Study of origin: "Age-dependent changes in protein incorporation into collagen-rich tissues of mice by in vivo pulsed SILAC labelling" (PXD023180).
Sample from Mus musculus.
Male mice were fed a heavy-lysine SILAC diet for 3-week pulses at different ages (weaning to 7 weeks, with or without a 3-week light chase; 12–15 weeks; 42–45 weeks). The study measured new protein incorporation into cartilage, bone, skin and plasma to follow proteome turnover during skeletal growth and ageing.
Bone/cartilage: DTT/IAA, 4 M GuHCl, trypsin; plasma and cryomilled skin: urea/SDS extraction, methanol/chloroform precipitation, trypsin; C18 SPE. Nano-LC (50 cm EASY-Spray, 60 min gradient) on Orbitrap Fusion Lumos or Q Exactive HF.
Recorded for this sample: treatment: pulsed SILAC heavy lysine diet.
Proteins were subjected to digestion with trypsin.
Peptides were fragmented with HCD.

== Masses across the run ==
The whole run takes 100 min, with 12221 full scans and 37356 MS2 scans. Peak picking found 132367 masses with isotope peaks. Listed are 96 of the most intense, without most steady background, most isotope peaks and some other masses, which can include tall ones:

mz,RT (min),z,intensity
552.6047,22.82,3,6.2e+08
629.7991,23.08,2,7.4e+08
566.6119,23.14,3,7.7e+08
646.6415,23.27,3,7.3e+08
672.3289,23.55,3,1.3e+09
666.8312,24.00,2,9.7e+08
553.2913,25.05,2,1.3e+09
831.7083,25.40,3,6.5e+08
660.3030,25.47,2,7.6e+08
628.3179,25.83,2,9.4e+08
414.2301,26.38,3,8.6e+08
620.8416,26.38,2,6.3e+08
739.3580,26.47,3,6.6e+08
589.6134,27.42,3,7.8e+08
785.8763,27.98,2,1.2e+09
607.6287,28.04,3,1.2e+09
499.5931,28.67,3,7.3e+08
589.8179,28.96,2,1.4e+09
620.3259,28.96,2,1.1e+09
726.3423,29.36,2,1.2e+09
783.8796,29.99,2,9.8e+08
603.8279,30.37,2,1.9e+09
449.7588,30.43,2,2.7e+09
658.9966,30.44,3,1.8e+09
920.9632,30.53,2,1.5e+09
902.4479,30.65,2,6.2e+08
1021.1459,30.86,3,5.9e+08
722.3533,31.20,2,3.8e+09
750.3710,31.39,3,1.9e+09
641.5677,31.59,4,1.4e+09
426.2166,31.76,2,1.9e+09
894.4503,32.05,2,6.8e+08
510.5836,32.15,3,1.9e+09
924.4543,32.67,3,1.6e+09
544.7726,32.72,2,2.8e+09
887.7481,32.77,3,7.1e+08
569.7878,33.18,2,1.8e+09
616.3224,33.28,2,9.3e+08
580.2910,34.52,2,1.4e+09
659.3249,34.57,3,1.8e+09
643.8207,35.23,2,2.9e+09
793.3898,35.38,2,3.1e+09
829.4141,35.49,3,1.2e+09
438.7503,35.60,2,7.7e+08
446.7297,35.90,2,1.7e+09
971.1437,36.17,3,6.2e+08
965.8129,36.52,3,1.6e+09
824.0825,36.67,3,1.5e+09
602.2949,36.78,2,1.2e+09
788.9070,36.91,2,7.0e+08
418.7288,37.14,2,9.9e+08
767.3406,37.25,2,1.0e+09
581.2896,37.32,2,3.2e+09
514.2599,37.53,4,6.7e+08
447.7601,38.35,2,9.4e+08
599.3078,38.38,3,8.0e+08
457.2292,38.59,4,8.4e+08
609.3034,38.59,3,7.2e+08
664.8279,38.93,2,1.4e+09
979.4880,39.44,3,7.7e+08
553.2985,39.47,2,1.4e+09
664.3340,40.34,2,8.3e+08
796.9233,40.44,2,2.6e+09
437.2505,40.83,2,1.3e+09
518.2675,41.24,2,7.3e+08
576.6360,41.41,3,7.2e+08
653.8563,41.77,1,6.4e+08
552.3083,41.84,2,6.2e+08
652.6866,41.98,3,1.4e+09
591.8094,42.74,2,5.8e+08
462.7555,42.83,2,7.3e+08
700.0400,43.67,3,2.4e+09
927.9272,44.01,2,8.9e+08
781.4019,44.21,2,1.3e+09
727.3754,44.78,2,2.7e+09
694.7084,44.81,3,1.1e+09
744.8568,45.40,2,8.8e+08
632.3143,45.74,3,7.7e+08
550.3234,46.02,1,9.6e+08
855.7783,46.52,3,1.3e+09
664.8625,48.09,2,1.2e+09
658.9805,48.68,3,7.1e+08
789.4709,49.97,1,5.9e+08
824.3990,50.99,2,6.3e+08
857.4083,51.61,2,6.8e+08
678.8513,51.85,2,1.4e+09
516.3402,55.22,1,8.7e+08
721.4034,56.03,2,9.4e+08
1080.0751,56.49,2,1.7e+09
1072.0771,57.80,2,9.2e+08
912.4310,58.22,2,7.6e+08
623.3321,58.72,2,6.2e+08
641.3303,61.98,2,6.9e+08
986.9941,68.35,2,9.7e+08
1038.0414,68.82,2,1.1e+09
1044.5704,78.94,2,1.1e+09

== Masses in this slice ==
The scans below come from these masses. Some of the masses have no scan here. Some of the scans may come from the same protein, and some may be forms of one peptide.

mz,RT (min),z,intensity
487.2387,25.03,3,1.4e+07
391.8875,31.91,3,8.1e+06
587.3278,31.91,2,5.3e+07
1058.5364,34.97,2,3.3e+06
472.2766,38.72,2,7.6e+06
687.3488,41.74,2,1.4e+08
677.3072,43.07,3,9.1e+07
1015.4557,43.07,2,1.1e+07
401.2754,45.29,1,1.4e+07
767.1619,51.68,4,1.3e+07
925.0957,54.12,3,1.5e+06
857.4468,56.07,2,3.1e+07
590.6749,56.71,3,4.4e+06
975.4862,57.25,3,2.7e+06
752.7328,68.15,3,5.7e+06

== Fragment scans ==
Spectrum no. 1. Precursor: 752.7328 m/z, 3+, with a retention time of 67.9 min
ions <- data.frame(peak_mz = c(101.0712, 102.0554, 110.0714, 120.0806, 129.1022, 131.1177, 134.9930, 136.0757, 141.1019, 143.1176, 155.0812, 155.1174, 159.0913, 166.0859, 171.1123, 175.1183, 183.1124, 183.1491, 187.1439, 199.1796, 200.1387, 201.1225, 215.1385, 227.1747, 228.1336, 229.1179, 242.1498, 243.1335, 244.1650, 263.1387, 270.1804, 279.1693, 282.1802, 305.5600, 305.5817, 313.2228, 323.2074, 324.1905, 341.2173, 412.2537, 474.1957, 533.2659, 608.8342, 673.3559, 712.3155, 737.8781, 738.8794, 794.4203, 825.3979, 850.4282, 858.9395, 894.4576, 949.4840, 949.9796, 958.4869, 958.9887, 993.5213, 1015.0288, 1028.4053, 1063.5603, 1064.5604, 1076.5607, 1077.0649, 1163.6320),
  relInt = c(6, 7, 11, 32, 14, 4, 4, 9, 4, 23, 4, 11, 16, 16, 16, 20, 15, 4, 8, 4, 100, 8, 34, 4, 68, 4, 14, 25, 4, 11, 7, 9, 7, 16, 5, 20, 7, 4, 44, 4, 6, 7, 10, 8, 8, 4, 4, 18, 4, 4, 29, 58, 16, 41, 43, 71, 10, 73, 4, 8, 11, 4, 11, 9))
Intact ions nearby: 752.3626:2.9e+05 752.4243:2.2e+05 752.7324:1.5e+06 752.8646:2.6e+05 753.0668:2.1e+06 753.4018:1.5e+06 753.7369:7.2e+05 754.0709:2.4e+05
Possible sequences:
1. NLLQAEIEELRATLEQTER (99%)
From: Myosin-1 (Myh1, Q5SX40) (or a close relative)
Matched peaks: imm. Q at 101.0712, imm. E at 102.0554, y1 at 175.1183, int(TL-CO) at 187.1439, int(LL-CO) at 199.1796, a2 at 200.1387, int(TL) at 215.1385, int(LL) at 227.1747, b2 at 228.1336, int(LQ) at 242.1498, int(EI) at 243.1335, a3 at 313.2228, b3-H2O at 323.2074, b3-NH3 at 324.1905, b3 at 341.2173, y4 at 533.2659, y10^2 at 608.8342, y11^2 at 673.3559, y12^2 at 737.8781, y13^2 at 794.4203, y14-NH3^2 at 850.4282, y14^2 at 858.9395, y15^2 at 894.4576, y16-H2O^2 at 949.4840, y16-NH3^2 at 949.9796, y16^2 at 958.4869, y16^2 iso1 at 958.9887, y17^2 at 1015.0288

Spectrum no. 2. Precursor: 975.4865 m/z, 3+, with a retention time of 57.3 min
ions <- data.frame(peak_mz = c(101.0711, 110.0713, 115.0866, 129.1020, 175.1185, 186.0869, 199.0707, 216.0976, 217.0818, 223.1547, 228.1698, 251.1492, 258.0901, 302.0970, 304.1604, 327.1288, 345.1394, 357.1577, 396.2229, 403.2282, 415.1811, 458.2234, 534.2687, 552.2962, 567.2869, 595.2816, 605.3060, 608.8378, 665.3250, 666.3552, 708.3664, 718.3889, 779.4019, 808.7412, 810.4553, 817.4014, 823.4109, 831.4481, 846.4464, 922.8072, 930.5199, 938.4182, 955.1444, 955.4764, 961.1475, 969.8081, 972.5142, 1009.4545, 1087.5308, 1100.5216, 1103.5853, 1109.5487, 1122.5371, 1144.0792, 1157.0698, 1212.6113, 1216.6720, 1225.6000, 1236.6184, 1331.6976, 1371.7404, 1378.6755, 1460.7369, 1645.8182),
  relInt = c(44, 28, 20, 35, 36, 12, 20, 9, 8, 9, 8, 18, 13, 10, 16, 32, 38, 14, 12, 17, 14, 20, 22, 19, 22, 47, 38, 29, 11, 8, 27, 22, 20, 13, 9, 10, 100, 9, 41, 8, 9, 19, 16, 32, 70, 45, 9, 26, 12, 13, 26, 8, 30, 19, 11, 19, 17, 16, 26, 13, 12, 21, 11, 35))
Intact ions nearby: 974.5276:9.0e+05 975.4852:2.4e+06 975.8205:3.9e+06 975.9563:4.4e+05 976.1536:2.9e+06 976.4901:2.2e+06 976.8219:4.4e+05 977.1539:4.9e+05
Possible sequences:
1. DTQLHLDDALR[+0.9840]GQEDLKEQLAMVER (90%)
From: Myosin-1 (Myh1, Q5SX40) (or a close relative)
Matched peaks: imm. Q at 101.0711, imm. H at 110.0713, y1 at 175.1185, int(GQ) at 186.0869, b2-H2O at 199.0707, b2 at 217.0818, int(LH-CO) at 223.1547, int(LH) at 251.1492, int(DDA) at 302.0970, y2 at 304.1604, b3-H2O at 327.1288, b3 at 345.1394, y3 at 403.2282, int(LDDA) at 415.1811, b4 at 458.2234, y4 at 534.2687, y9^2 at 552.2962, a5 at 567.2869, b5 at 595.2816, y5 at 605.3060, y10^2 at 608.8378, y11^2 at 666.3552, b6 at 708.3664, y6 at 718.3889, y14^2 at 823.4109, y7 at 846.4464, b8 at 938.4182, p-NH3^3 at 969.8081, b9 at 1009.4545, y19-NH3^2 at 1100.5216, y9 at 1103.5853, b10 at 1122.5371, y20-NH3^2 at 1157.0698, y10 at 1216.6720, y21-NH3^2 at 1225.6000, y11 at 1331.6976, y12 at 1460.7369, y14 at 1645.8182

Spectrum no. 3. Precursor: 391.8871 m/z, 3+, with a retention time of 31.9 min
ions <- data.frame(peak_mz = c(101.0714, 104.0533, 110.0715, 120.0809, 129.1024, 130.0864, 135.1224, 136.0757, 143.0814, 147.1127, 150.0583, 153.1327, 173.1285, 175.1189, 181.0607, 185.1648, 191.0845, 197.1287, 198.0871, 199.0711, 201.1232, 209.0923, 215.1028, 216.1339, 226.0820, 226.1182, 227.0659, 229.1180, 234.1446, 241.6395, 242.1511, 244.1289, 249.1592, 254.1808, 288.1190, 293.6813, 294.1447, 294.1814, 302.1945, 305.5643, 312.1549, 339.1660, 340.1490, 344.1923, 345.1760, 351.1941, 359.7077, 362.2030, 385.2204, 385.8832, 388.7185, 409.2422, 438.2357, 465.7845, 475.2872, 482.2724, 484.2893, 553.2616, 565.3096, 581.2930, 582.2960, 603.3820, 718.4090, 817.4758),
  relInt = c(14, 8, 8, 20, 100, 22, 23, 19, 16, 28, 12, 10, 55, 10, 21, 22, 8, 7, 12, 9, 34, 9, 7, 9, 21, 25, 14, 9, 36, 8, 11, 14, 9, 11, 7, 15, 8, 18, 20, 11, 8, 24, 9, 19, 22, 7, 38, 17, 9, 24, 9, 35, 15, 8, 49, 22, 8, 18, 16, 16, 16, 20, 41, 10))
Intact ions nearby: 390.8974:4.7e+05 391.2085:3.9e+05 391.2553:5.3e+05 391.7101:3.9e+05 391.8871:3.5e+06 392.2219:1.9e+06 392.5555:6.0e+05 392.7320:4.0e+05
Possible sequences:
1. QDLVDKLQSK (99%)
From: Myosin-1 (Myh1, Q5SX40) (or a close relative)
Matched peaks: a1 at 101.0714, y1-H2O at 129.1024, y1-NH3 at 130.0864, y1 at 147.1127, int(DL-CO) at 201.1232, int(VD) at 215.1028, y2-H2O at 216.1339, b2-H2O at 226.0820, b2-NH3 at 227.0659, int(DL) at 229.1180, y2 at 234.1446, int(LQ) at 242.1511, int(DK) at 244.1289, y5-NH3^2 at 293.6813, y5^2 at 302.1945, b3-H2O at 339.1660, b3-NH3 at 340.1490, y3-H2O at 344.1923, y3-NH3 at 345.1760, y6-NH3^2 at 351.1941, y6^2 at 359.7077, y3 at 362.2030, p-H2O^3 at 385.8832, y7^2 at 409.2422, b4-H2O at 438.2357, y8^2 at 465.7845, y4 at 475.2872, b5-H2O at 553.2616, y5 at 603.3820, y6 at 718.4090, y7 at 817.4758

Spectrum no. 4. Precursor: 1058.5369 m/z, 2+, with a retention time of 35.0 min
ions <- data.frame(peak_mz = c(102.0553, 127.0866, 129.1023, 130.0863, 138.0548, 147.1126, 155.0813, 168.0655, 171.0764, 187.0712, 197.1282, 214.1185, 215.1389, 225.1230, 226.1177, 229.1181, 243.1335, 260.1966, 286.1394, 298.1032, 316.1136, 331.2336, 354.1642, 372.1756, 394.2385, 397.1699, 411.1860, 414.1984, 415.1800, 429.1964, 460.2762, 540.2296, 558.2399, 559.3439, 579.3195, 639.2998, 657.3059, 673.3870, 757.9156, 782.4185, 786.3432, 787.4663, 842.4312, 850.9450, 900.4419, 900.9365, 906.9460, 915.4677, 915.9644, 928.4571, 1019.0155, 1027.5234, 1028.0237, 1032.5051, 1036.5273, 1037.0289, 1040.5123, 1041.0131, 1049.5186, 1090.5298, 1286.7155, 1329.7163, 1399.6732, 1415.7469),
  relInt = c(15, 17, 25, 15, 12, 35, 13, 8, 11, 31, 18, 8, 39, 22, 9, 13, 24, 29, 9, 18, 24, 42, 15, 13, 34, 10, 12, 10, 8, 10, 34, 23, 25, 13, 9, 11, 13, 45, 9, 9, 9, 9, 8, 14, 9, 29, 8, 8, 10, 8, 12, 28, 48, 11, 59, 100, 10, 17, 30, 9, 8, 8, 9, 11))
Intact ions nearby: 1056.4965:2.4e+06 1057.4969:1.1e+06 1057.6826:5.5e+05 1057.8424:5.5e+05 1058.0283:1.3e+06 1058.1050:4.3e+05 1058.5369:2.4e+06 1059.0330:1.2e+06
Possible sequences:
1. ELEGEVENEQKRN[+0.9840]VEAIK selected as M+1 (75%)
2. ELEGEVEN[+0.9840]EQKRNVEAIK selected as M+1 (10%)
3. other (15%)
From: Myosin-1 (Myh1, Q5SX40)
Matched peaks (best match): a1 at 102.0553, y1-H2O at 129.1023, y1-NH3 at 130.0863, y1 at 147.1126, a2 at 215.1389, b2-H2O at 225.1230, b2 at 243.1335, y2 at 260.1966, int(GEV) at 286.1394, int(EGE-H2O) at 298.1032, int(EGE) at 316.1136, y3 at 331.2336, b3-H2O at 354.1642, b3 at 372.1756, b4-H2O at 411.1860, int(EGEV) at 415.1800, b4 at 429.1964, y4 at 460.2762, b5-H2O at 540.2296, b5 at 558.2399, y5 at 559.3439, b6-H2O at 639.2998, b6 at 657.3059, b7 at 786.3432, y16-NH3^2 at 928.4571, p-NH3^2 at 1049.5186, y11 at 1329.7163

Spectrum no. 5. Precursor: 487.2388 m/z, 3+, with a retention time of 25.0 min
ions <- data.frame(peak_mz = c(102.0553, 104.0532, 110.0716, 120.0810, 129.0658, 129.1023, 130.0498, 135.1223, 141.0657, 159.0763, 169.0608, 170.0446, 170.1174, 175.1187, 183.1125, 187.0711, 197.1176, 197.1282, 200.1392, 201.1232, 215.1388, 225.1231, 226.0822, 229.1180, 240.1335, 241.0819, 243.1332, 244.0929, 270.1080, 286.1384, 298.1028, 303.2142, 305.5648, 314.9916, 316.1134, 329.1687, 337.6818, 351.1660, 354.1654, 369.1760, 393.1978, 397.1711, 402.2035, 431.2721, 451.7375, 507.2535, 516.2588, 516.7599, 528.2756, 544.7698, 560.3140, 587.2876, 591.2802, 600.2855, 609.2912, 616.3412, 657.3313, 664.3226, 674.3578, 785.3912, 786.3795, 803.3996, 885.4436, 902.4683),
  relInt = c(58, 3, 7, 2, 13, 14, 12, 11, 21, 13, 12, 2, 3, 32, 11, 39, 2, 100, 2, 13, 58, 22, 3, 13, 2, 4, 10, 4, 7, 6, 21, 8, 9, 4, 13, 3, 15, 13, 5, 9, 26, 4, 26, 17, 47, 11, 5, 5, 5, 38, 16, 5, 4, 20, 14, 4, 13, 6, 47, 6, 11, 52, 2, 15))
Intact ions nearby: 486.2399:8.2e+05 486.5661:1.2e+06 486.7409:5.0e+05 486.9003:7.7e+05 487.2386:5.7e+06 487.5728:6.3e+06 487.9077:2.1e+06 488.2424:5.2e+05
Possible sequences:
1. ELEGEVENEQKR (99%)
From: Myosin-1 (Myh1, Q5SX40) (or a close relative)
Matched peaks: a1 at 102.0553, int(EG-CO) at 159.0763, int(EG-H2O) at 169.0608, y1 at 175.1187, int(EG) at 187.0711, int(EV-CO) at 201.1232, a2 at 215.1388, b2-H2O at 225.1231, int(EN-H2O) at 226.0822, int(EV) at 229.1180, b2 at 243.1332, int(EN) at 244.0929, int(GEV) at 286.1384, int(EGE-H2O) at 298.1028, y2 at 303.2142, int(EGE) at 316.1134, y5-NH3^2 at 329.1687, y5^2 at 337.6818, b3-H2O at 354.1654, y6-H2O^2 at 393.1978, y6^2 at 402.2035, y3 at 431.2721, y7^2 at 451.7375, y8-H2O^2 at 507.2535, y8^2 at 516.2588, y8^2 iso1 at 516.7599, y9^2 at 544.7698, y4 at 560.3140, y10-H2O^2 at 600.2855, y10^2 at 609.2912, y5-NH3 at 657.3313, y5 at 674.3578, y6-H2O at 785.3912, y6-NH3 at 786.3795, y6 at 803.3996, y7-NH3 at 885.4436, y7 at 902.4683

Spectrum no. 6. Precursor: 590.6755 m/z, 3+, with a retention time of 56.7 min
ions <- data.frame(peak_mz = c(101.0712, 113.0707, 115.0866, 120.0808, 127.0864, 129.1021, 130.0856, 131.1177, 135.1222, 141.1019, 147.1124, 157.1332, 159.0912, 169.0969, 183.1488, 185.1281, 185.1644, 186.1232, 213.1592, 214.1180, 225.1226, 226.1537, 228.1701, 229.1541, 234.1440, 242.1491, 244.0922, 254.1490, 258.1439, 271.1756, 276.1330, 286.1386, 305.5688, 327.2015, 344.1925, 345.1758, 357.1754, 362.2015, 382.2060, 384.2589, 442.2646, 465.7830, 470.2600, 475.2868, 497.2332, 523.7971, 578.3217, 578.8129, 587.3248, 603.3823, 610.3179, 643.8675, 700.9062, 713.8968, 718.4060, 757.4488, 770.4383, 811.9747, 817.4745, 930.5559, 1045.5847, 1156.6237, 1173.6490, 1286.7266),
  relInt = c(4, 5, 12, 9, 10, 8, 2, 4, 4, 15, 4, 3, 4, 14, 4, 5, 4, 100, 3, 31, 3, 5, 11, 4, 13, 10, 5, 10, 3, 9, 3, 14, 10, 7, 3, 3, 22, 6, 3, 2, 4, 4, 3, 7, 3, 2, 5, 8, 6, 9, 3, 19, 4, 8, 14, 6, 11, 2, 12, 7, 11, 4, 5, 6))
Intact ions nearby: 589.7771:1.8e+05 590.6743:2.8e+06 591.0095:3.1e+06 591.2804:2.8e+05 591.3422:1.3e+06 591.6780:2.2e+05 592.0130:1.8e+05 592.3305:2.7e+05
Possible sequences:
1. NVLRLQDLVDKLQSK selected as M+1 (55%)
2. N[+0.9840]VLRLQDLVDKLQSK (30%)
3. other (15%)
A deamidated peptide is hard to tell from a heavier isotope of the unmodified one.
From: Myosin-1 (Myh1, Q5SX40)
Matched peaks (best match): imm. Q at 101.0712, y1-H2O at 129.1021, y1-NH3 at 130.0856, y1 at 147.1124, int(VL-CO) at 185.1644, a2 at 186.1232, int(VL) at 213.1592, b2 at 214.1180, y2 at 234.1440, int(LQ) at 242.1491, int(QD) at 244.0922, b3 at 327.2015, y3-H2O at 344.1925, y3-NH3 at 345.1758, int(LQD) at 357.1754, y3 at 362.2015, y8^2 at 465.7830, int(LQDL) at 470.2600, y4 at 475.2868, y10-H2O^2 at 578.3217, y10-NH3^2 at 578.8129, y10^2 at 587.3248, y5 at 603.3823, y11^2 at 643.8675, y6 at 718.4060, y7 at 817.4745, y8 at 930.5559, y9 at 1045.5847, y10-NH3 at 1156.6237, y10 at 1173.6490, y11 at 1286.7266

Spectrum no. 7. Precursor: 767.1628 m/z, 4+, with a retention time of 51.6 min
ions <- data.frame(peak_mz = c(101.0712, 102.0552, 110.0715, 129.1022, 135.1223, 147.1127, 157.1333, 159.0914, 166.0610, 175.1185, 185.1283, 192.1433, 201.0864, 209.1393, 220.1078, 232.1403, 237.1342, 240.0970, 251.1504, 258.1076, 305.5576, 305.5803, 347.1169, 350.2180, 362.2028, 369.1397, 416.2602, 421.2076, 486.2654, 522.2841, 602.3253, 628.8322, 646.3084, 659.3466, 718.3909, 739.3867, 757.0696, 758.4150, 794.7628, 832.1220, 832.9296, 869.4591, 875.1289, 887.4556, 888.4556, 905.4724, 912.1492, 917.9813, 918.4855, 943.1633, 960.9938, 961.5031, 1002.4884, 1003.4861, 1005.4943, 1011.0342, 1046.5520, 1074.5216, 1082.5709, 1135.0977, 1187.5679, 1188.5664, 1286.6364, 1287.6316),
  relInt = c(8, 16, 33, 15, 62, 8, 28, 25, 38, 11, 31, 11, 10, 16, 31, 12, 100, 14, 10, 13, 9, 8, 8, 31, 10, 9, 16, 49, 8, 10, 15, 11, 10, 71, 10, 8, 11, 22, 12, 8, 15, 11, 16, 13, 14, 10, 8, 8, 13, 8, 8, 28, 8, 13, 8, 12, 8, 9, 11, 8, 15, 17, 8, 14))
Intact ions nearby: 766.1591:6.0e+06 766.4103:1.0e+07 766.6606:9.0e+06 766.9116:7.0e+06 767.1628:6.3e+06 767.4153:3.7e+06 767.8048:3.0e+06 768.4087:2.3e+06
Possible sequences:
1. IAEQELLDASERVQLLHTQNTSLINTK selected as M+1 (35%)
2. other (65%)
From: Myosin-1 (Myh1, Q5SX40) (or a close relative), if the peptide is right
Matched peaks: imm. Q at 101.0712, imm. E at 102.0552, imm. H at 110.0715, y1-H2O at 129.1022, y1 at 147.1127, a2 at 157.1333, b2 at 185.1283, y3 at 362.2028, y11^2 at 628.8322, y19^3 at 718.3909, y22^3 at 832.1220

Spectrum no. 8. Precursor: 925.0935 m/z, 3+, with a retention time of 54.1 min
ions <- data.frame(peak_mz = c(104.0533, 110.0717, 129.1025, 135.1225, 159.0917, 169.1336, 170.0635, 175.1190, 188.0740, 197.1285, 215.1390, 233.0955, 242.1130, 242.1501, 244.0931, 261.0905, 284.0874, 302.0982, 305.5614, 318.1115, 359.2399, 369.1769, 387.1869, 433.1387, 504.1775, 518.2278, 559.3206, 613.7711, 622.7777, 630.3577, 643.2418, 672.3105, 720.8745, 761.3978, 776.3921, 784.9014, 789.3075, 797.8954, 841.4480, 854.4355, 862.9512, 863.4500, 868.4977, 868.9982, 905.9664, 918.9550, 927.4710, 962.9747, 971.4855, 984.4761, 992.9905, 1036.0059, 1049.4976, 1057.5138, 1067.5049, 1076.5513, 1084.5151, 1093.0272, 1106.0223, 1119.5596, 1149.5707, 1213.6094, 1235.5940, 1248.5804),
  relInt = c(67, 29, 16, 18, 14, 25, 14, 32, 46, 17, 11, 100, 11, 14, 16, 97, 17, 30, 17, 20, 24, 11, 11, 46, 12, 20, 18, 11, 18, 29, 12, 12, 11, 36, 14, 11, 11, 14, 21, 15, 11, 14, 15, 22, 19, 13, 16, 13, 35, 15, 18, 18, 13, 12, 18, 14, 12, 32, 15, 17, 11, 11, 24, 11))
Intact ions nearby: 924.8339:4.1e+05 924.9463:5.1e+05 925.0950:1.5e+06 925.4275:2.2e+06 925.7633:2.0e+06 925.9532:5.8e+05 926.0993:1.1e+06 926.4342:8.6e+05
Possible sequences:
1. MEGDLNEMEIQLNHSNR[+0.9840]MAAEALR (80%)
2. MEGDLNEMEIQLNHSN[+0.9840]RMAAEALR (5%)
3. other (15%)
Too few site-determining ions to place the modification firmly.
From: Myosin-1 (Myh1, Q5SX40) (or a close relative)
Matched peaks (best match): imm. M at 104.0533, imm. H at 110.0717, y1 at 175.1190, a2 at 233.0955, int(IQ) at 242.1501, int(NE) at 244.0931, b2 at 261.0905, int(EGD-H2O) at 284.0874, int(EGD) at 302.0982, b3 at 318.1115, y3 at 359.2399, b4 at 433.1387, int(NEME) at 504.1775, y5 at 559.3206, y6 at 630.3577, b6-NH3 at 643.2418, y7 at 761.3978, b7 at 789.3075, y14-NH3^2 at 797.8954, y15-NH3^2 at 854.4355, y15^2 at 862.9512, y15^2 iso1 at 863.4500, y16-NH3^2 at 918.9550, y16^2 at 927.4710, y17-NH3^2 at 984.4761, y17^2 at 992.9905, y18^2 at 1057.5138, y19-NH3^2 at 1106.0223, y10 at 1119.5596, y22-NH3^2 at 1248.5804

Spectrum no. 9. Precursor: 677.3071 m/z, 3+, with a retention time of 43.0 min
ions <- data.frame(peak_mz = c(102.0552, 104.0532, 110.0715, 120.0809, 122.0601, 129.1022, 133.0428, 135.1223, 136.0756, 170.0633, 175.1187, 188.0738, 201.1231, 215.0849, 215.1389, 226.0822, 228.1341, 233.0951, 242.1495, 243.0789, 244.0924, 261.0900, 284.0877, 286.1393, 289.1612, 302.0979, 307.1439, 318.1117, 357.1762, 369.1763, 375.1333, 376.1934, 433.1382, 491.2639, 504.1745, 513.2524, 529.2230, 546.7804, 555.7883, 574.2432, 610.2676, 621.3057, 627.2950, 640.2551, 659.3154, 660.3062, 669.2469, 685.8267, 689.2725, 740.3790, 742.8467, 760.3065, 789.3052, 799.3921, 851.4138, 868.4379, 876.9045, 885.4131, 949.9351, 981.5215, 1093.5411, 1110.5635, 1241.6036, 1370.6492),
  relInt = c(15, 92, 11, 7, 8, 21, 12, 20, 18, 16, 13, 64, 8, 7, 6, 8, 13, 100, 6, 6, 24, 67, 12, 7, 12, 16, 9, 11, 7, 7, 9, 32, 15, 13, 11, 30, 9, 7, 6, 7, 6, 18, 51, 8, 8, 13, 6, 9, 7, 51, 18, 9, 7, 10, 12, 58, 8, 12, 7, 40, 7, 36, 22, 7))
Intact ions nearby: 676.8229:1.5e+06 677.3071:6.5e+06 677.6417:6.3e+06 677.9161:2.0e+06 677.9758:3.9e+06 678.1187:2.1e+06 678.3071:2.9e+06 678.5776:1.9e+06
Possible sequences:
1. MEGDLNEMEIQLNHSNR (99%)
From: Myosin-1 (Myh1, Q5SX40) (or a close relative)
Matched peaks: imm. E at 102.0552, imm. M at 104.0532, imm. H at 110.0715, y1 at 175.1187, int(NE-H2O) at 226.0822, int(LN) at 228.1341, a2 at 233.0951, int(IQ) at 242.1495, b2-H2O at 243.0789, int(NE) at 244.0924, b2 at 261.0900, int(EGD-H2O) at 284.0877, int(GDL) at 286.1393, y2 at 289.1612, int(EGD) at 302.0979, b3 at 318.1117, int(LNE) at 357.1762, int(NEM) at 375.1333, y3 at 376.1934, b4 at 433.1382, y8^2 at 491.2639, int(NEME) at 504.1745, y4 at 513.2524, y9-H2O^2 at 546.7804, y9^2 at 555.7883, y5-NH3 at 610.2676, y10^2 at 621.3057, y5 at 627.2950, y11^2 at 685.8267, y6 at 740.3790, y12^2 at 742.8467, b7 at 789.3052, y13^2 at 799.3921, y7-NH3 at 851.4138, y7 at 868.4379, y15-NH3^2 at 876.9045, y15^2 at 885.4131, y16^2 at 949.9351, y8 at 981.5215, y9-NH3 at 1093.5411, y9 at 1110.5635, y10 at 1241.6036, y11 at 1370.6492

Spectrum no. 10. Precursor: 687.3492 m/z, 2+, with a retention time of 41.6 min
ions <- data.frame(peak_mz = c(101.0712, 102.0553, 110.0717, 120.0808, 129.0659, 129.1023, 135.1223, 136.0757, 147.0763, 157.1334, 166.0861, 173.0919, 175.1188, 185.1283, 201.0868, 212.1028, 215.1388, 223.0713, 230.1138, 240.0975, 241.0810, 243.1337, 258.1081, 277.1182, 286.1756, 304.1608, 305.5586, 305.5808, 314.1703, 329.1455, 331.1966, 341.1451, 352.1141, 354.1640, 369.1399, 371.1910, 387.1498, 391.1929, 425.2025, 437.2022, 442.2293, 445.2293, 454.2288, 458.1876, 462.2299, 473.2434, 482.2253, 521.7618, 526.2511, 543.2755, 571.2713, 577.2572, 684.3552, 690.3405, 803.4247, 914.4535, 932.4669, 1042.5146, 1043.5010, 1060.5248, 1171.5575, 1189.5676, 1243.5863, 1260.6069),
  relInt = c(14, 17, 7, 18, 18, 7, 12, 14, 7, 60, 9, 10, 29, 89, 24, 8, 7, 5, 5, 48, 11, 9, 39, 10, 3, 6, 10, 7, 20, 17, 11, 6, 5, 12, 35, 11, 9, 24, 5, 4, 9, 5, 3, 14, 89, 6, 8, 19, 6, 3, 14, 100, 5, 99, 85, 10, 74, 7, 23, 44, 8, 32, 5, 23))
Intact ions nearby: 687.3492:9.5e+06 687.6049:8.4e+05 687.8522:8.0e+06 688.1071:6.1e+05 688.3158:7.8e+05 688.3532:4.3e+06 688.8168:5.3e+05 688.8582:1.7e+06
Possible sequences:
1. IAEQELLDASER (99%)
From: Myosin-1 (Myh1, Q5SX40) (or a close relative)
Matched peaks: imm. Q at 101.0712, imm. E at 102.0553, a2 at 157.1334, int(AE-CO) at 173.0919, y1 at 175.1188, b2 at 185.1283, int(AE) at 201.0868, int(EL-CO) at 215.1388, int(EQ-CO) at 230.1138, int(EQ-H2O) at 240.0975, int(EL) at 243.1337, int(EQ) at 258.1081, a3 at 286.1756, y2 at 304.1608, b3 at 314.1703, int(AEQ) at 329.1455, int(EQE-H2O) at 369.1399, int(QEL) at 371.1910, int(EQE) at 387.1498, y3 at 391.1929, b4-NH3 at 425.2025, b4 at 442.2293, int(AEQE) at 458.1876, y4 at 462.2299, y9-H2O^2 at 521.7618, a5 at 543.2755, b5 at 571.2713, y5 at 577.2572, b6 at 684.3552, y6 at 690.3405, y7 at 803.4247, y8-H2O at 914.4535, y8 at 932.4669, y9-H2O at 1042.5146, y9-NH3 at 1043.5010, y9 at 1060.5248, y10-H2O at 1171.5575, y10 at 1189.5676, y11-NH3 at 1243.5863, y11 at 1260.6069

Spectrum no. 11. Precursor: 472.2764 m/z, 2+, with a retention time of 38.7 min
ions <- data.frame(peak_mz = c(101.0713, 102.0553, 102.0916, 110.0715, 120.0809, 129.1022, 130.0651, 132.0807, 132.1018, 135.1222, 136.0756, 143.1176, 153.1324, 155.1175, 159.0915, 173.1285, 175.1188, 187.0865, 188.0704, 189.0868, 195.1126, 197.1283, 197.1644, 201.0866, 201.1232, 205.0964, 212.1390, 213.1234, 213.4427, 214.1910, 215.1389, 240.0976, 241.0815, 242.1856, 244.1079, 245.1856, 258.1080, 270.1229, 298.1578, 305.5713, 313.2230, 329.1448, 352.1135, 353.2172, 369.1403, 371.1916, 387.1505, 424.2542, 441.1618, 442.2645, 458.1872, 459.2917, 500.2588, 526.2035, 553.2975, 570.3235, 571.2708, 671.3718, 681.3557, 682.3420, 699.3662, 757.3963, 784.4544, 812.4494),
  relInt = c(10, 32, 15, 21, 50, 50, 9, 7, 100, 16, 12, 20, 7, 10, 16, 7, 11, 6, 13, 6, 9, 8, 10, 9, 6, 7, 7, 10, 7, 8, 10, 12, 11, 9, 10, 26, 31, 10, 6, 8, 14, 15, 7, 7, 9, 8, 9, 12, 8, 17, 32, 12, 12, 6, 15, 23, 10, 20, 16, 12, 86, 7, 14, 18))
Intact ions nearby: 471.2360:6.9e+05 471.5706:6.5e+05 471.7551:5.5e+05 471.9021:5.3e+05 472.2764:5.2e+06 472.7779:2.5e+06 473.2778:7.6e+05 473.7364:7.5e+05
Possible sequences:
1. KIAEQELL (35%)
2. KLAEQELL (30%)
3. KLAEQELI (30%)
I/L variants: identical fragment masses.
From: Myosin-1 (Myh1, Q5SX40) (or a close relative)
Matched peaks (best match): imm. Q at 101.0713, imm. E at 102.0553, y1 at 132.1018, b4-NH3^2 at 213.1234, a2 at 214.1910, b2 at 242.1856, y2 at 245.1856, b3 at 313.2230, int(AEQ) at 329.1448, int(EQE-H2O) at 369.1403, int(QEL) at 371.1916, int(EQE) at 387.1505, b4-H2O at 424.2542, b4 at 442.2645, int(AEQE) at 458.1872, b5-NH3 at 553.2975, b5 at 570.3235, a6 at 671.3718, b6-H2O at 681.3557, b6-NH3 at 682.3420, b6 at 699.3662, a7 at 784.4544, b7 at 812.4494

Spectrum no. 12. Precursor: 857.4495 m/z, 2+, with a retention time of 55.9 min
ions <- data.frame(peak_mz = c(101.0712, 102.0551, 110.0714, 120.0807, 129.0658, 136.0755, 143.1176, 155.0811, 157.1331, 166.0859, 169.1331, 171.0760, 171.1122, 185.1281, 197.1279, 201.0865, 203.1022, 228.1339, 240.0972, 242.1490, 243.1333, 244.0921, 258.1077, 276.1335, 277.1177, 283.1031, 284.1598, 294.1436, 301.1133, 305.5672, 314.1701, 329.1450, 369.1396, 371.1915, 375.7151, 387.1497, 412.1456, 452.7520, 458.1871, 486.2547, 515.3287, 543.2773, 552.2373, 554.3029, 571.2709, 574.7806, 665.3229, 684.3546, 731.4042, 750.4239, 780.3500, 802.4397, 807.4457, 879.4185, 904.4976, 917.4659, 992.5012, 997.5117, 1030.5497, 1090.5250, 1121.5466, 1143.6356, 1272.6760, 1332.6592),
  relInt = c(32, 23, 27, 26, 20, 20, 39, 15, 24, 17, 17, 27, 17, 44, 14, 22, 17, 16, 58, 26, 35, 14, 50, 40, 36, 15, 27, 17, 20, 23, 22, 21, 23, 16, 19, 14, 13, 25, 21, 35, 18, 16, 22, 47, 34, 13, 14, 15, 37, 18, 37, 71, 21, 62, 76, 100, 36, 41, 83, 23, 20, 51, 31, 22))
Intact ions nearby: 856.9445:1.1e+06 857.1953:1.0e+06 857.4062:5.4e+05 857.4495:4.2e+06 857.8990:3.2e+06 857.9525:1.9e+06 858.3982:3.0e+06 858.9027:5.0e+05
Compared with scan 10, the neutral mass is about 340.20 Da heavier. The peaks in common include that scan's b2, b3, b5 and b6. Moved by the same mass: scan 10's y1 to 515.3287 (y4 here), y3 to 731.4042 (y6 here), y4 to 802.4397 (y7 here), y5 to 917.4659 (y8 here), y6 to 1030.5497 (y9 here).
Possible sequences:
1. IAEQELLDASERVQL (90%)
From: Myosin-1 (Myh1, Q5SX40) (or a close relative)
Matched peaks: imm. Q at 101.0712, imm. E at 102.0551, a2 at 157.1331, b2 at 185.1281, y2-H2O at 242.1490, y2-NH3 at 243.1333, b3 at 314.1701, int(AEQ) at 329.1450, int(EQE-H2O) at 369.1396, int(QEL) at 371.1915, int(EQE) at 387.1497, int(AEQE) at 458.1871, y4 at 515.3287, a5 at 543.2773, b5 at 571.2709, b6 at 684.3546, y6 at 731.4042, y7 at 802.4397, y8 at 917.4659, y9 at 1030.5497, y10 at 1143.6356, y11 at 1272.6760

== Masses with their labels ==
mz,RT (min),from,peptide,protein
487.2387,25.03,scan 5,ELEGEVENEQKR,Myh1 (or a close relative)
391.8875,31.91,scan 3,QDLVDKLQSK,Myh1 (or a close relative)
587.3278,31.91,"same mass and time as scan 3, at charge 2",QDLVDKLQSK,Myh1 (or a close relative)
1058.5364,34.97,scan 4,ELEGEVENEQKRN[+0.9840]VEAIK selected as M+1 (uncertain),Myh1
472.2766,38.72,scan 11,KIAEQELL (I or L uncertain),Myh1 (or a close relative)
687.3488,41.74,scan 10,IAEQELLDASER,Myh1 (or a close relative)
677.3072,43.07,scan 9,MEGDLNEMEIQLNHSNR,Myh1 (or a close relative)
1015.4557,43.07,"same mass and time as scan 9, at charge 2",MEGDLNEMEIQLNHSNR,Myh1 (or a close relative)
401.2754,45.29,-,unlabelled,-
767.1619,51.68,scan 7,IAEQELLDASERVQLLHTQNTSLINTK selected as M+1 (only a guess),"Myh1 (or a close relative), if the peptide is right"
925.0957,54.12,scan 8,MEGDLNEMEIQLNHSNR[+0.9840]MAAEALR (site uncertain),Myh1 (or a close relative)
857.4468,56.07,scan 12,IAEQELLDASERVQL,Myh1 (or a close relative)
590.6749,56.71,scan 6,NVLRLQDLVDKLQSK selected as M+1 (uncertain),Myh1
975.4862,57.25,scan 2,DTQLHLDDALR[+0.9840]GQEDLKEQLAMVER,Myh1 (or a close relative)
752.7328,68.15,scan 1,NLLQAEIEELRATLEQTER,Myh1 (or a close relative)

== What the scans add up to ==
- Scans 1, 2, 3, 4, 5, 6, 8, 9, 10, 11 and 12: 11 peptides of Myosin-1 (Myh1, Q5SX40). These scans cover residues 1625-1648, 1659-1683, 1686-1704, 1707-1722, 1828-1845 and 1867-1881 of its 1942 residues. 9 of the peptides could also come from a close relative. Scan 7 may belong here too.